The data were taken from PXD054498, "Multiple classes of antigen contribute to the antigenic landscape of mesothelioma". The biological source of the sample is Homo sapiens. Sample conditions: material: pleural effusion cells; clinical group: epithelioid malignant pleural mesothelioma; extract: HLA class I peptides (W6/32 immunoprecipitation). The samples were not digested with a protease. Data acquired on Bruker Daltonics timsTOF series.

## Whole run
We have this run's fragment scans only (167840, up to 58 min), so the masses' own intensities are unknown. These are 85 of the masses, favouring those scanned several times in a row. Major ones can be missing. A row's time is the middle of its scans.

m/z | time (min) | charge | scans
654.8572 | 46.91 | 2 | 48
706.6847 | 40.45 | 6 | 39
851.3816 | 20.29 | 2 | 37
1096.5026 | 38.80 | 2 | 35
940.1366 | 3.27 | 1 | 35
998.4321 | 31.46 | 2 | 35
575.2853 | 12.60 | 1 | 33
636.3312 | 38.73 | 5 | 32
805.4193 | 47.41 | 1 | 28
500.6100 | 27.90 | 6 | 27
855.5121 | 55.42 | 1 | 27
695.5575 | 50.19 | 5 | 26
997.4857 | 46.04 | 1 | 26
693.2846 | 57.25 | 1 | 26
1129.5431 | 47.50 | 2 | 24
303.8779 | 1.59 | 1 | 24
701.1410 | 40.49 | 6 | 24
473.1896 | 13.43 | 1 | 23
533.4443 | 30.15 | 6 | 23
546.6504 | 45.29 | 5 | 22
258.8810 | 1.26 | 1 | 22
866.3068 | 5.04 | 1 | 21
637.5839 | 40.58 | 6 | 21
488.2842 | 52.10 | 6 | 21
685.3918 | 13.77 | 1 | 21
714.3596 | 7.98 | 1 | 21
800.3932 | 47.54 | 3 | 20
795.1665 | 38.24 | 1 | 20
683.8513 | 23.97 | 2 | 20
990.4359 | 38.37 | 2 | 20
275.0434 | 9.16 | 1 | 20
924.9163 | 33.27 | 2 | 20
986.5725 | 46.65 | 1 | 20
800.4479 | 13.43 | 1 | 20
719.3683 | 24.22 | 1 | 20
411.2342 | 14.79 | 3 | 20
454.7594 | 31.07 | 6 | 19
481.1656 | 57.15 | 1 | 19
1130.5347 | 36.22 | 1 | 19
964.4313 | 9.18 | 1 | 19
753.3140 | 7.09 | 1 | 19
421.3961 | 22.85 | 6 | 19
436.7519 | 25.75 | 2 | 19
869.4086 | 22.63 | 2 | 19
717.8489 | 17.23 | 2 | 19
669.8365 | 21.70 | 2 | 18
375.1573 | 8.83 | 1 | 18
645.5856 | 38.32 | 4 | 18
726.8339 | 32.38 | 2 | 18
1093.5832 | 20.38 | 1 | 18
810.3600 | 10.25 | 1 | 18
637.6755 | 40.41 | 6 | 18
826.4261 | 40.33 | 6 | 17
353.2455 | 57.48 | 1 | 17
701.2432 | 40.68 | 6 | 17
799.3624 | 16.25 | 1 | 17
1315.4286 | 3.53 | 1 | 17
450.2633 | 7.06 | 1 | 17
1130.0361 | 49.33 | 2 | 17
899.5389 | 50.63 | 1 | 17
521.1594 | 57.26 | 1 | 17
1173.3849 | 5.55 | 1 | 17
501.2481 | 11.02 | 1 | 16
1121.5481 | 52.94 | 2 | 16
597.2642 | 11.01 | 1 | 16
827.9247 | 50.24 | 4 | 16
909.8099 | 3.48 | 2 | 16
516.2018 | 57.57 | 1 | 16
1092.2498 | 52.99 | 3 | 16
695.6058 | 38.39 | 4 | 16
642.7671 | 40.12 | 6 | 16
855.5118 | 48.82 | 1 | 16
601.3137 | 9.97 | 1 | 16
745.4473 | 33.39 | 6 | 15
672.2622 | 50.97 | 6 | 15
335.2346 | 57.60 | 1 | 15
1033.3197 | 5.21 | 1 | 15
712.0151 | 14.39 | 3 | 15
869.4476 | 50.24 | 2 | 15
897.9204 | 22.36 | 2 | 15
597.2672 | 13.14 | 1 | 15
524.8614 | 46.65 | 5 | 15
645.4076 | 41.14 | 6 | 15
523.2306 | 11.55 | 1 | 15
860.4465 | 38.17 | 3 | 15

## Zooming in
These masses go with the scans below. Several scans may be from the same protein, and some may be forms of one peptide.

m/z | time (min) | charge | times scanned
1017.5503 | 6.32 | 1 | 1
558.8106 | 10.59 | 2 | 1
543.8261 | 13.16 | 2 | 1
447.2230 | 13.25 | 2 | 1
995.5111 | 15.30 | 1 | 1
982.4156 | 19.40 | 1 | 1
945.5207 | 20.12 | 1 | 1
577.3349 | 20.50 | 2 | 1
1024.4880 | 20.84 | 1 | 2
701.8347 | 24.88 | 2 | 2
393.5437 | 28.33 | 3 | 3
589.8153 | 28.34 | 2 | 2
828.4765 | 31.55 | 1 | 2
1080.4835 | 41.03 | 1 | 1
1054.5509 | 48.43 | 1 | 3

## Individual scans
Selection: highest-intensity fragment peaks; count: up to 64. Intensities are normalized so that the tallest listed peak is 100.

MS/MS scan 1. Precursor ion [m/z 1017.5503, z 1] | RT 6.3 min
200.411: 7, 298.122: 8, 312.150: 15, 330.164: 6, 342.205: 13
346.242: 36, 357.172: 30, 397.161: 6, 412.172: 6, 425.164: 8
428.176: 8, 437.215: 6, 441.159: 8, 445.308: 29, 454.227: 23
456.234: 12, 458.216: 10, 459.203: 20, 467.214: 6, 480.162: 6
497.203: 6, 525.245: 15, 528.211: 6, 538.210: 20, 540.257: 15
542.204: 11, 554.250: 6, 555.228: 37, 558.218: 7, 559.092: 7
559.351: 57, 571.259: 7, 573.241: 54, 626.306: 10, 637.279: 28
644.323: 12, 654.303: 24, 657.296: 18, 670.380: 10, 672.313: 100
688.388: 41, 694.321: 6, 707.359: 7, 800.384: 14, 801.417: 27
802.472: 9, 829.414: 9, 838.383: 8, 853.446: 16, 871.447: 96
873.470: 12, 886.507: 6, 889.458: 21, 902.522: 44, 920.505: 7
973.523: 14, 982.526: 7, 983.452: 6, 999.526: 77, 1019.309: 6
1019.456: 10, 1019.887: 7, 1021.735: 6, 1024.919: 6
Fragment matches: 346.24 [y3], 445.31 [y4], 559.35 [y5], 688.39 [y6], 902.52 [y8], 330.16 [b3], 459.20 [b4], 573.24 [b5], 672.31 [b6], 871.45 [b8], 670.38 [y6-H2O], 555.23 [b5-H2O], 654.30 [b6-H2O], 644.32 [a6], 999.53 [parent-H2O], 342.21 [int NVK], 357.17 [int IEN], 456.23 [int IENV], 458.22 [int TIEN]
Candidate sequences:
1) DTIENVKAK 99%

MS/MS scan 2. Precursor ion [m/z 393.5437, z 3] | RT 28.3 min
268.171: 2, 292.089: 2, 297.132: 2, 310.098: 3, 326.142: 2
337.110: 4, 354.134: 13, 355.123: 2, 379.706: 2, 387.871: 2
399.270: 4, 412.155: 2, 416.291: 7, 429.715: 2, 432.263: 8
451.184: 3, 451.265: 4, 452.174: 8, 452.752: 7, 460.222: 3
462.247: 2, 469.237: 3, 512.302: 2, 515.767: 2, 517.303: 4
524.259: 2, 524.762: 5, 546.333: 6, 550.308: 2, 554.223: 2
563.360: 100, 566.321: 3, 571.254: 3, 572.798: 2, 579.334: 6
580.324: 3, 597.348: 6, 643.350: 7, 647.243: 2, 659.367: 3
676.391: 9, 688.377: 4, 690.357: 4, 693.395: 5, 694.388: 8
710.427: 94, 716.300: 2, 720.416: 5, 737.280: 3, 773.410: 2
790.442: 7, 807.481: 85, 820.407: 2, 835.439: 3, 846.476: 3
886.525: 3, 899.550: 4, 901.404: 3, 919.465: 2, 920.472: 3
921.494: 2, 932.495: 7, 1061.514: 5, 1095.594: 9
Fragment matches: 416.29 [y3], 563.36 [y4], 710.43 [y5], 807.48 [y6], 921.49 [y7], 460.22 [b7++], 524.26 [b8++], 399.27 [y3-NH3], 546.33 [y4-NH3], 693.40 [y5-NH3], 790.44 [y6-NH3], 452.75 [y7-NH3++], 354.13 [b3-H2O], 355.12 [b3-NH3], 451.18 [b4-H2O], 452.17 [b4-NH3], 901.40 [b7-H2O], 515.77 [b8-NH3++], 387.87 [parent-NH3+++], 432.26 [int FRK], 579.33 [int FFRK], 676.39 [int PFFRK]
Candidate sequences:
1) QENPFFRKL 99%

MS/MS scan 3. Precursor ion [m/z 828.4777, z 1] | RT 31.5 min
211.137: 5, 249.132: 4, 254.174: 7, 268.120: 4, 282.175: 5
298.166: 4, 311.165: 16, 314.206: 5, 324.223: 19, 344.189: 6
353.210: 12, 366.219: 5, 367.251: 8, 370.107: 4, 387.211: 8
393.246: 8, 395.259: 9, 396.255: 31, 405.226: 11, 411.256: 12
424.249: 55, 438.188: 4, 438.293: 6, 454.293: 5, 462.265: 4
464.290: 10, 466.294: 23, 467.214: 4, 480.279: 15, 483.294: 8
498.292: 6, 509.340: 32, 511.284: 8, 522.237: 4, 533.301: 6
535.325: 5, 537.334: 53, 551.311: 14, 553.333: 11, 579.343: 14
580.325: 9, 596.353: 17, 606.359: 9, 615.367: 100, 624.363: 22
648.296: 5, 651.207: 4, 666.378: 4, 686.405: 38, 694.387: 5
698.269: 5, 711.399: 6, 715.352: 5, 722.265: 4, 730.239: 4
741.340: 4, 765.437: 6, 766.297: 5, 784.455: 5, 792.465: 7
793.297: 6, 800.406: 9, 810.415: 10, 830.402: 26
Fragment matches: 405.23 [y4], 615.37 [y6], 686.41 [y7], 311.17 [b4], 424.25 [b5], 537.33 [b6], 624.36 [b7], 711.40 [b8], 387.21 [y4-H2O], 606.36 [b7-H2O], 396.26 [a5], 509.34 [a6], 282.18 [int API], 314.21 [int IIS], 324.22 [int PII], 353.21 [int AAPI], 395.26 [int APII], 411.26 [int PIIS], 498.29 [int PIISS]
Candidate sequences:
1) AAAPIISSV 80%
2) PVNLISSV 15%

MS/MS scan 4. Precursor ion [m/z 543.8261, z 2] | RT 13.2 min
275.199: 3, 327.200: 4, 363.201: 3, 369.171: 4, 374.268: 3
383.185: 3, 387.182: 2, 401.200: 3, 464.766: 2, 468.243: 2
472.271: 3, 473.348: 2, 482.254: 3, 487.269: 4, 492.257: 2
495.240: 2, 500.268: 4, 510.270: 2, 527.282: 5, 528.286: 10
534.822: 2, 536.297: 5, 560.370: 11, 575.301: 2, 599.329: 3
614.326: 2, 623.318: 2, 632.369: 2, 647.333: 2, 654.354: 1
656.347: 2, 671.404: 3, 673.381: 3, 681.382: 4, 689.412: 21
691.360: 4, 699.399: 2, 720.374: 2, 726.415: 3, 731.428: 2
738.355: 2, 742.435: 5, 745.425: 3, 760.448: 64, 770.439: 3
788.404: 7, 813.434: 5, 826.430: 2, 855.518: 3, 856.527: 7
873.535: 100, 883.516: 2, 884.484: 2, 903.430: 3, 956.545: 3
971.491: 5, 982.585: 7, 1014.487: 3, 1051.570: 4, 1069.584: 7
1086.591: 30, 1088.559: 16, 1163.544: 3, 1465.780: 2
Fragment matches: 275.20 [y2], 374.27 [y3], 473.35 [y4], 560.37 [y5], 689.41 [y6], 760.45 [y7], 873.54 [y8], 327.20 [b3], 527.28 [b5], 614.33 [b6], 671.40 [y6-H2O], 742.44 [y7-H2O], 855.52 [y8-H2O], 856.53 [y8-NH3], 510.27 [b5-NH3], 534.82 [parent-H2O++], 387.18 [int AESV], 401.20 [int IAES]
Candidate sequences:
1) NVIAESVVKK 99%

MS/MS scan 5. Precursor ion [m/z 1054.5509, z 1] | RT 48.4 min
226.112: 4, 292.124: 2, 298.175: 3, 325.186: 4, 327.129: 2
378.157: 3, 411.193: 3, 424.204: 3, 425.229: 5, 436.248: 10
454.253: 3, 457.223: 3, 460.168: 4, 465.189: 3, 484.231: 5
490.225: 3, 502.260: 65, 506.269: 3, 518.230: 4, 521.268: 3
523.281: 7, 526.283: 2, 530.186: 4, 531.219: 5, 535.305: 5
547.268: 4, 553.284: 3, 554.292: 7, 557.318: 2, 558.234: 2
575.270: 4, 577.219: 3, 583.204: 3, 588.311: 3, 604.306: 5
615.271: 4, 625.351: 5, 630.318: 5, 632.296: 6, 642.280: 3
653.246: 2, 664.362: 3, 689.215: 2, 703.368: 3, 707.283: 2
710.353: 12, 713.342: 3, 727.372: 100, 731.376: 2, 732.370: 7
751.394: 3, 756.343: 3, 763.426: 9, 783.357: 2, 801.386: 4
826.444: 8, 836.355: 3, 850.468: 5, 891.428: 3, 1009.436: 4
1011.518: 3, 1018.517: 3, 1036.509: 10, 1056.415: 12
Fragment matches: 292.12 [y2], 502.26 [y4], 630.32 [y5], 727.37 [y6], 826.44 [y7], 425.23 [b4], 553.28 [b5], 763.43 [b7], 850.47 [b8], 484.23 [y4-H2O], 710.35 [y6-NH3], 1036.51 [parent-H2O], 226.11 [int PQ], 298.18 [int PLS], 325.19 [int VPQ], 436.25 [int PQPL], 523.28 [int PQPLS]
Candidate sequences:
1) VEVPQPLSW 99%

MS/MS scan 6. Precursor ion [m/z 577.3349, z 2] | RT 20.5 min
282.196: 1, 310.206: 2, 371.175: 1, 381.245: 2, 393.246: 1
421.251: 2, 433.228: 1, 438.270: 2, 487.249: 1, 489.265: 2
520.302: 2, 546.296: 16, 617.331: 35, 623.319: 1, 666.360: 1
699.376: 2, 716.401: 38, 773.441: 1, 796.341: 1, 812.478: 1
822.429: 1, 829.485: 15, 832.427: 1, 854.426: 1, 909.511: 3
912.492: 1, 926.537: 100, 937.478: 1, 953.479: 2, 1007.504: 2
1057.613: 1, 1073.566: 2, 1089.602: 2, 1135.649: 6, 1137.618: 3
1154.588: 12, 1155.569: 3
Fragment matches: 546.30 [y5], 617.33 [y6], 716.40 [y7], 829.49 [y8], 926.54 [y9], 438.27 [b4], 699.38 [y7-NH3], 909.51 [y9-NH3], 310.21 [int VPL], 381.25 [int PLVA]
Candidate sequences:
1) QVPLVAGTVNR 99%

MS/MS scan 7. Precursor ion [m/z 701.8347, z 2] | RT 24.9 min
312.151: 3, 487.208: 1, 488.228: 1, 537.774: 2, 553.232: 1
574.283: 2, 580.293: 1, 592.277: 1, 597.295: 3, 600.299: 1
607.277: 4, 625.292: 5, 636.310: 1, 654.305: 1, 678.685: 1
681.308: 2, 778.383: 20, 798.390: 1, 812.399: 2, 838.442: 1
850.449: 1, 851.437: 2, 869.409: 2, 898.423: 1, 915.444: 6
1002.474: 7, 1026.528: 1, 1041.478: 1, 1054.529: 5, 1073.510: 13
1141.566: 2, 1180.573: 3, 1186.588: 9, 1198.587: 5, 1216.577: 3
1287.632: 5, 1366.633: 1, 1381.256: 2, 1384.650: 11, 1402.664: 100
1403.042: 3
Fragment matches: 553.23 [y5], 778.38 [y7], 915.44 [y8], 1002.47 [y9], 1073.51 [y10], 1186.59 [y11], 1287.63 [y12], 488.23 [b5], 625.29 [b6], 850.45 [b8], 1054.53 [b10], 1141.57 [b11], 1198.59 [b12], 898.42 [y8-NH3], 312.15 [b3-H2O], 607.28 [b6-H2O], 1180.57 [b12-H2O], 597.30 [a6], 1026.53 [a10], 1402.66 [parent]
Candidate sequences:
1) DTIASHPKGFSGW 99%

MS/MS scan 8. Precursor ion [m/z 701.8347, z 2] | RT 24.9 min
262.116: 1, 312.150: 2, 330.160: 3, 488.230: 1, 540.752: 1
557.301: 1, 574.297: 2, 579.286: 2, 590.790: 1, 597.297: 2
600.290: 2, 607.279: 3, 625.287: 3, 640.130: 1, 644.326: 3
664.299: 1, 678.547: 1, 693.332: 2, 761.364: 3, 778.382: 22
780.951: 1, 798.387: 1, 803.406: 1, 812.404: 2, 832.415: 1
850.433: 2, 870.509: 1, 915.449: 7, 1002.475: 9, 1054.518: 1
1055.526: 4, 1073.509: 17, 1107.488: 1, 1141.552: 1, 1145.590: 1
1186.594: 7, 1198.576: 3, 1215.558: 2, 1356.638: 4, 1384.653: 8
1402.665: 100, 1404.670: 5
Same precursor as scan 7 and at about the same time. The peaks in common include scan 7's b10, b11, b12, y7, y8, y9, y10 and y11.
Fragment matches: 262.12 [y2], 778.38 [y7], 915.45 [y8], 1002.48 [y9], 1073.51 [y10], 1186.59 [y11], 644.33 [y12++], 330.16 [b3], 488.23 [b5], 625.29 [b6], 850.43 [b8], 1054.52 [b10], 1141.55 [b11], 1198.58 [b12], 664.30 [y6-NH3], 761.36 [y7-NH3], 312.15 [b3-H2O], 607.28 [b6-H2O], 832.42 [b8-H2O], 590.79 [b12-H2O++], 597.30 [a6], 693.33 [parent-NH3++], 1402.67 [parent], 574.30 [int PKGFSG]
Candidate sequences:
1) DTIASHPKGFSGW 99%

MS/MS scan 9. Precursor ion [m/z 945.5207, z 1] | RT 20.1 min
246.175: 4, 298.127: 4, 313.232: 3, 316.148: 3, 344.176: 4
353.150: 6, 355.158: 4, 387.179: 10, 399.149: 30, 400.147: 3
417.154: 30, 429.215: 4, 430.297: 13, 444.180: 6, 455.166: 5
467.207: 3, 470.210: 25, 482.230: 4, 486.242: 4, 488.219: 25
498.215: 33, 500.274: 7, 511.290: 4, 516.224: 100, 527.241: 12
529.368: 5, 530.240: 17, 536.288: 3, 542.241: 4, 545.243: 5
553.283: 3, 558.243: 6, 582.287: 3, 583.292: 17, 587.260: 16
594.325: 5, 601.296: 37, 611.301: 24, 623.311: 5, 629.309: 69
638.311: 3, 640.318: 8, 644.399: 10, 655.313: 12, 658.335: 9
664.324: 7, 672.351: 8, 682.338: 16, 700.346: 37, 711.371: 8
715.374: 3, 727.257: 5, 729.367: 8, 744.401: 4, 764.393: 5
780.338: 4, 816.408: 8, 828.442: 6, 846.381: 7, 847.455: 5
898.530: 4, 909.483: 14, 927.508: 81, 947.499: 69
Fragment matches: 246.18 [y2], 430.30 [y4], 529.37 [y5], 644.40 [y6], 417.15 [b4], 516.22 [b5], 629.31 [b6], 700.35 [b7], 828.44 [b8], 399.15 [b4-H2O], 498.22 [b5-H2O], 611.30 [b6-H2O], 682.34 [b7-H2O], 672.35 [a7], 927.51 [parent-H2O], 387.18 [int TADV], 400.15 [b4-H2O iso1]
Candidate sequences:
1) ETADVIAKV 99%

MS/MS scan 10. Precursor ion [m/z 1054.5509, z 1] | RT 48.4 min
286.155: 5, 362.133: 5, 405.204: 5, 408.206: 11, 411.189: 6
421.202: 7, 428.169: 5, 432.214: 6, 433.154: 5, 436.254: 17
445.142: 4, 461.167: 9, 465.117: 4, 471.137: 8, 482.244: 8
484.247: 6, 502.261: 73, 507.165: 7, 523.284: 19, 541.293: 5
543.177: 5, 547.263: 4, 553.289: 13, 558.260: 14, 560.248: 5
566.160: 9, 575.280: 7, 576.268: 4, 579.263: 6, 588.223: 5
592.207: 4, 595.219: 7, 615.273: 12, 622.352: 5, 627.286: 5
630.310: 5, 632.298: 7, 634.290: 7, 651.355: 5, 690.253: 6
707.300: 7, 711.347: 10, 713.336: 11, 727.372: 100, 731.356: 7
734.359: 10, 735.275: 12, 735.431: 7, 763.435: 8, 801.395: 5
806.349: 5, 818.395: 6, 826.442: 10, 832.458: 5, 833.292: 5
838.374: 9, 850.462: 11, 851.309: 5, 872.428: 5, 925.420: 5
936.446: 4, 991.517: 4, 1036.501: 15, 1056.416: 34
The same precursor as scan 5 and at about the same time. The peaks in common include that scan's b5, b7, b8, y4, y5, y6 and y7.
Fragment matches: 405.20 [y3], 502.26 [y4], 630.31 [y5], 727.37 [y6], 826.44 [y7], 553.29 [b5], 763.44 [b7], 850.46 [b8], 484.25 [y4-H2O], 832.46 [b8-H2O], 735.43 [a7], 1036.50 [parent-H2O], 436.25 [int PQPL], 523.28 [int PQPLS]
Candidate sequences:
1) VEVPQPLSW 99%

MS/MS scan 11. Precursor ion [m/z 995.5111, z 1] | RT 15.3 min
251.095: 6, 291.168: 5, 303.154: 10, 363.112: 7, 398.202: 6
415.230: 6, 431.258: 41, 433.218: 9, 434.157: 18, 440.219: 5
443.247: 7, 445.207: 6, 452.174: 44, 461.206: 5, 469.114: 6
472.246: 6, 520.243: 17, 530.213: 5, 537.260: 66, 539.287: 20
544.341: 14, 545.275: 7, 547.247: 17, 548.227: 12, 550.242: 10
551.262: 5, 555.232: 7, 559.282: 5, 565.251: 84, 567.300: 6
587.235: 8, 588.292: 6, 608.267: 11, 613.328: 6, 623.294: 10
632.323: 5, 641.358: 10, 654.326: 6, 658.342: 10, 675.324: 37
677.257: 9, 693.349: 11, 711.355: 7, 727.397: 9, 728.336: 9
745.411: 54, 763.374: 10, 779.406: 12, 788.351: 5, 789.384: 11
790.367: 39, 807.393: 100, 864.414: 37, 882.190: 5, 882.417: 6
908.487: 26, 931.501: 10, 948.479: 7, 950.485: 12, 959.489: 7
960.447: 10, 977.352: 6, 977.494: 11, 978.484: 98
Fragment matches: 431.26 [y4], 544.34 [y5], 745.41 [y7], 908.49 [y8], 452.17 [b4], 565.25 [b5], 693.35 [b6], 807.39 [b7], 864.41 [b8], 641.36 [y6-NH3], 727.40 [y7-H2O], 547.25 [b5-H2O], 548.23 [b5-NH3], 789.38 [b7-H2O], 790.37 [b7-NH3], 537.26 [a5], 779.41 [a7], 977.49 [parent-H2O], 978.48 [parent-NH3]
Candidate sequences:
1) SYSNIKNGL 99%

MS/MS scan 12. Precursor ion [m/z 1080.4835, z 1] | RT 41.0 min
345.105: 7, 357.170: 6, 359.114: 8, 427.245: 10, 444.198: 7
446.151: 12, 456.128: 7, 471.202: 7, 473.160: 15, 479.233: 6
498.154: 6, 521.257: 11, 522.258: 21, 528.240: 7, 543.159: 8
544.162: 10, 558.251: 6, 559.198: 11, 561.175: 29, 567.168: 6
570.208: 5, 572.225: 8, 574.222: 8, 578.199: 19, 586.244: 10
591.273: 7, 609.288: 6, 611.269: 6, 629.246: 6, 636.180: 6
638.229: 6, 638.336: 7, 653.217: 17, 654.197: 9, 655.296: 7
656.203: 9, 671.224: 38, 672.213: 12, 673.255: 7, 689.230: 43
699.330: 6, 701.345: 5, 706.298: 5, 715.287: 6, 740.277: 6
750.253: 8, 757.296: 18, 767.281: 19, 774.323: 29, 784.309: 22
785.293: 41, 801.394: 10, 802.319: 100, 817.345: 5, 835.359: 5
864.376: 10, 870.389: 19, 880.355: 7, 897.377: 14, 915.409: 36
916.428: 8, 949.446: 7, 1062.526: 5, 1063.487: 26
Fragment matches: 446.15 [b4], 561.18 [b5], 689.23 [b6], 802.32 [b7], 915.41 [b8], 543.16 [b5-H2O], 544.16 [b5-NH3], 671.22 [b6-H2O], 672.21 [b6-NH3], 784.31 [b7-H2O], 785.29 [b7-NH3], 897.38 [b8-H2O], 774.32 [a7], 345.11 [int NDD], 357.17 [int DQL], 359.11 [int END], 473.16 [int NDDQ], 916.43 [b8 iso1]
Candidate sequences:
1) SENDDQLLF 99%

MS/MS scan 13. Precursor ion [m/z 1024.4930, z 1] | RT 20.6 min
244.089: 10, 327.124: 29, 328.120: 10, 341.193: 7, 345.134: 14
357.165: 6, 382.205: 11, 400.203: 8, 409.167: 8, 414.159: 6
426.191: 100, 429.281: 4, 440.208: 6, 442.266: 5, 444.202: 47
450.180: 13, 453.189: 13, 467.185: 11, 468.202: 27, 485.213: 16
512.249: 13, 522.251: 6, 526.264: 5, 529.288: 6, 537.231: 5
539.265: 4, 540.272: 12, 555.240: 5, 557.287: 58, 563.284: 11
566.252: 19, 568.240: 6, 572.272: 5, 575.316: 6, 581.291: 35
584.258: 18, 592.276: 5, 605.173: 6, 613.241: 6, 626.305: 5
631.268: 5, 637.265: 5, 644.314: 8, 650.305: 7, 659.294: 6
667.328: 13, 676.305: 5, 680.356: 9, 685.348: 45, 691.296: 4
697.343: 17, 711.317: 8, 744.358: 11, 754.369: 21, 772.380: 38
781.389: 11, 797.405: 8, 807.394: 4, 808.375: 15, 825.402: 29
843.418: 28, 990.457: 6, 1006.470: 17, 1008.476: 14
Fragment matches: 468.20 [y4], 581.29 [y5], 680.36 [y6], 781.39 [y7], 244.09 [b2], 345.13 [b3], 444.20 [b4], 557.29 [b5], 685.35 [b6], 772.38 [b7], 843.42 [b8], 450.18 [y4-H2O], 563.28 [y5-H2O], 426.19 [b4-H2O], 539.27 [b5-H2O], 540.27 [b5-NH3], 667.33 [b6-H2O], 754.37 [b7-H2O], 825.40 [b8-H2O], 529.29 [a5], 1006.47 [parent-H2O], 442.27 [int TVIQ]
Candidate sequences:
1) NETVIQSAY 99%

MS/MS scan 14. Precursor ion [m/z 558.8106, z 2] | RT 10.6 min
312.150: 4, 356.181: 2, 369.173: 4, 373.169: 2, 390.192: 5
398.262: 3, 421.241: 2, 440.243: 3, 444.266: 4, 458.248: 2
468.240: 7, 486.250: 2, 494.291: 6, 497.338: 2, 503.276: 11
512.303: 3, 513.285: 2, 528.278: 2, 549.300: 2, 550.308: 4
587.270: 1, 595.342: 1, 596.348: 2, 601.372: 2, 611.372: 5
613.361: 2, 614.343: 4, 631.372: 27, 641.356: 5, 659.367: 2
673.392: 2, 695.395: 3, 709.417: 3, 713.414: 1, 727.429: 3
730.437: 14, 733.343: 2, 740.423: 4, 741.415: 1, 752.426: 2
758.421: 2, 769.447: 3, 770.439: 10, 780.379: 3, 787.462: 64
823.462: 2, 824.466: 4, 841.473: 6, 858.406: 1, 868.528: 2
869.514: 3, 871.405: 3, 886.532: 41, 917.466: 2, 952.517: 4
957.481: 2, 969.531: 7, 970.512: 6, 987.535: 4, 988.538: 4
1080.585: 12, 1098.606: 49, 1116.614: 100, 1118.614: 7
Fragment matches: 390.19 [y3], 503.28 [y4], 631.37 [y5], 730.44 [y6], 787.46 [y7], 886.53 [y8], 494.29 [y9++], 486.25 [b5], 614.34 [b6], 727.43 [b7], 841.47 [b8], 421.24 [b8++], 970.51 [b9], 373.17 [y3-NH3], 613.36 [y5-H2O], 713.41 [y6-NH3], 769.45 [y7-H2O], 770.44 [y7-NH3], 868.53 [y8-H2O], 869.51 [y8-NH3], 312.15 [b3-H2O], 369.17 [b4-H2O], 468.24 [b5-H2O], 596.35 [b6-H2O], 709.42 [b7-H2O], 823.46 [b8-H2O], 952.52 [b9-H2O], 550.31 [parent-NH3++], 1116.61 [parent]
Candidate sequences:
1) ETVGVKINEK 99%

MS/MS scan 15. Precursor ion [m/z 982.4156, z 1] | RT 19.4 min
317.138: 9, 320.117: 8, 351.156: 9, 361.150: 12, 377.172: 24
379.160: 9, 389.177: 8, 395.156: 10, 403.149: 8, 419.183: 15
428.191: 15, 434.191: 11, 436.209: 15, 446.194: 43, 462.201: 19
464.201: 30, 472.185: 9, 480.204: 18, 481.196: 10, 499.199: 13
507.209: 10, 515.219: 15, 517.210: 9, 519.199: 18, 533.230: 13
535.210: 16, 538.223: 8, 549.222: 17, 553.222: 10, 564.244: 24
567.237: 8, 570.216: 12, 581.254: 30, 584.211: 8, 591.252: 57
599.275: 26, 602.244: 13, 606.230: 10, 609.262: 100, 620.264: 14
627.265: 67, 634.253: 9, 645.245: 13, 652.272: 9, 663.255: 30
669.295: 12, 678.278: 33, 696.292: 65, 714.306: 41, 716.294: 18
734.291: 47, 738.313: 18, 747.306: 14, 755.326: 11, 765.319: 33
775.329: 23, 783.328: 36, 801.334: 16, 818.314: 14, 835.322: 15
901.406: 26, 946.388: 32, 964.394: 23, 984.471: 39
Fragment matches: 519.20 [y4], 606.23 [y5], 663.26 [y6], 734.29 [y7], 835.32 [y8], 377.17 [b4], 464.20 [b5], 627.27 [b6], 714.31 [b7], 801.33 [b8], 645.25 [y6-H2O], 716.29 [y7-H2O], 446.19 [b5-H2O], 609.26 [b6-H2O], 696.29 [b7-H2O], 783.33 [b8-H2O], 436.21 [a5], 599.28 [a6], 964.39 [parent-H2O], 317.14 [int TAGS], 379.16 [int AGSY]
Candidate sequences:
1) FTAGSYSSY 99%

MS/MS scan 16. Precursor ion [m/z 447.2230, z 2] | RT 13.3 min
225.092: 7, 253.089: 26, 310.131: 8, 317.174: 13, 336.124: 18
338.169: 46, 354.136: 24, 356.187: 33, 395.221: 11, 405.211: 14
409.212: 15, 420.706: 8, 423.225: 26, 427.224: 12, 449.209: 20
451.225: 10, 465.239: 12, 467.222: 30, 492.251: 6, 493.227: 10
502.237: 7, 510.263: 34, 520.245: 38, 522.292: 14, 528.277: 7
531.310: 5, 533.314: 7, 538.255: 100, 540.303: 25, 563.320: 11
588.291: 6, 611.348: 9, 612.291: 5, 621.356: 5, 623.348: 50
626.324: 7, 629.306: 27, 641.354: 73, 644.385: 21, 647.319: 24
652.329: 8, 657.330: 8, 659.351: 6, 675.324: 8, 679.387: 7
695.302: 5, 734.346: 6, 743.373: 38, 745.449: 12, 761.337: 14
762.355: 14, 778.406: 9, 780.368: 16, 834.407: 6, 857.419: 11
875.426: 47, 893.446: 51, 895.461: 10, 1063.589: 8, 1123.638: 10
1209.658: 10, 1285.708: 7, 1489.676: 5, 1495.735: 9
Fragment matches: 356.19 [y3], 427.22 [y4], 540.30 [y5], 641.35 [y6], 778.41 [y7], 253.09 [b2], 354.14 [b3], 467.22 [b4], 538.26 [b5], 675.32 [b6], 338.17 [b6++], 762.36 [b7], 409.21 [y4-H2O], 522.29 [y5-H2O], 623.35 [y6-H2O], 336.12 [b3-H2O], 449.21 [b4-H2O], 520.25 [b5-H2O], 225.09 [a2], 510.26 [a5], 647.32 [a6], 734.35 [a7], 893.45 [parent], 423.23 [int HTLA]
Candidate sequences:
1) DHTLAHSL 99%

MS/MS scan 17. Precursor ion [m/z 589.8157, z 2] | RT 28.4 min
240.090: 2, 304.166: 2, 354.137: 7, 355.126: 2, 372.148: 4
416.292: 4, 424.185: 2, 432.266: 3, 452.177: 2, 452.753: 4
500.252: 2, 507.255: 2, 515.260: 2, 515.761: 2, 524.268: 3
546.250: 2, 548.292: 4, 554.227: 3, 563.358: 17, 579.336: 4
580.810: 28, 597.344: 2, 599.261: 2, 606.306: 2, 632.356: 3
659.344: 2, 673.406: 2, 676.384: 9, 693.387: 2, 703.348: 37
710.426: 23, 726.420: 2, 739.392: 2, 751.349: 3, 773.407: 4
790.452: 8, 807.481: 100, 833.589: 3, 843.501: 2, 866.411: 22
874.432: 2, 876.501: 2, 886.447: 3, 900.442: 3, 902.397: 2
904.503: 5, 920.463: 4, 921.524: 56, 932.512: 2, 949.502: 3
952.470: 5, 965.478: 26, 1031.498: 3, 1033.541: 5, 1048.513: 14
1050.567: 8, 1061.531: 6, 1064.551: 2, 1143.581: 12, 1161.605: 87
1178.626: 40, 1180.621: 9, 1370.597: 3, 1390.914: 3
The same neutral mass as scan 2, in a different charge state and at about the same time. Shared peaks include scan 2's b8++, y3, y4, y5 and y6.
Fragment matches: 416.29 [y3], 563.36 [y4], 710.43 [y5], 807.48 [y6], 921.52 [y7], 1050.57 [y8], 372.15 [b3], 524.27 [b8++], 790.45 [y6-NH3], 904.50 [y7-NH3], 452.75 [y7-NH3++], 1033.54 [y8-NH3], 354.14 [b3-H2O], 355.13 [b3-NH3], 452.18 [b4-NH3], 902.40 [b7-NH3], 515.26 [b8-H2O++], 515.76 [b8-NH3++], 580.81 [parent-H2O++], 1178.63 [parent], 432.27 [int FRK], 548.29 [int PFFR], 579.34 [int FFRK], 676.38 [int PFFRK]
Candidate sequences:
1) QENPFFRKL 99%

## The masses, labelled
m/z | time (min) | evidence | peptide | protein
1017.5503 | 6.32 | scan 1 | DTIENVKAK | UBA52 (or a close relative)
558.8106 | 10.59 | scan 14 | ETVGVKINEK | TXNRD1
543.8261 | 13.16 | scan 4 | NVIAESVVKK | FIG4
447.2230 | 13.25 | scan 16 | DHTLAHSL | CCDC50
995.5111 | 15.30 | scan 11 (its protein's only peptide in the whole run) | SYSNIKNGL | SEC24D (rests on one peptide)
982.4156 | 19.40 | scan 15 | FTAGSYSSY | FIG4
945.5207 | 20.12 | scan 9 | ETADVIAKV | TRAPPC3
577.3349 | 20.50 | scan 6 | QVPLVAGTVNR | EIF6
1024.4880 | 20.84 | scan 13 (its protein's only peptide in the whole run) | NETVIQSAY | DDX60L (rests on one peptide)
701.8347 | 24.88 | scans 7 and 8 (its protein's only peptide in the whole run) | DTIASHPKGFSGW | RASA4 (or a close relative) (rests on one peptide)
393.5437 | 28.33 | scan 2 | QENPFFRKL | NSUN2
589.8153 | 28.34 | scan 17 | QENPFFRKL | NSUN2
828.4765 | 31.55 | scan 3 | AAAPIISSV (uncertain) | FIG4, if the peptide is right
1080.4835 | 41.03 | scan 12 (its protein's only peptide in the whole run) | SENDDQLLF | DPF1 (or a close relative) (rests on one peptide)
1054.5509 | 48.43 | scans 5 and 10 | VEVPQPLSW | NSUN2

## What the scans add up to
- Scans 2, 5, 10 and 17: 2 peptides of RNA cytosine C(5)-methyltransferase NSUN2 (NSUN2, Q08J23). These scans cover residues 112-120 and 633-641 of its 767 residues.
- Scans 4 and 15: 2 peptides of Polyphosphoinositide phosphatase (FIG4, Q92562). These scans cover residues 313-321 and 434-443 of its 907 residues. Scan 3 may belong here too.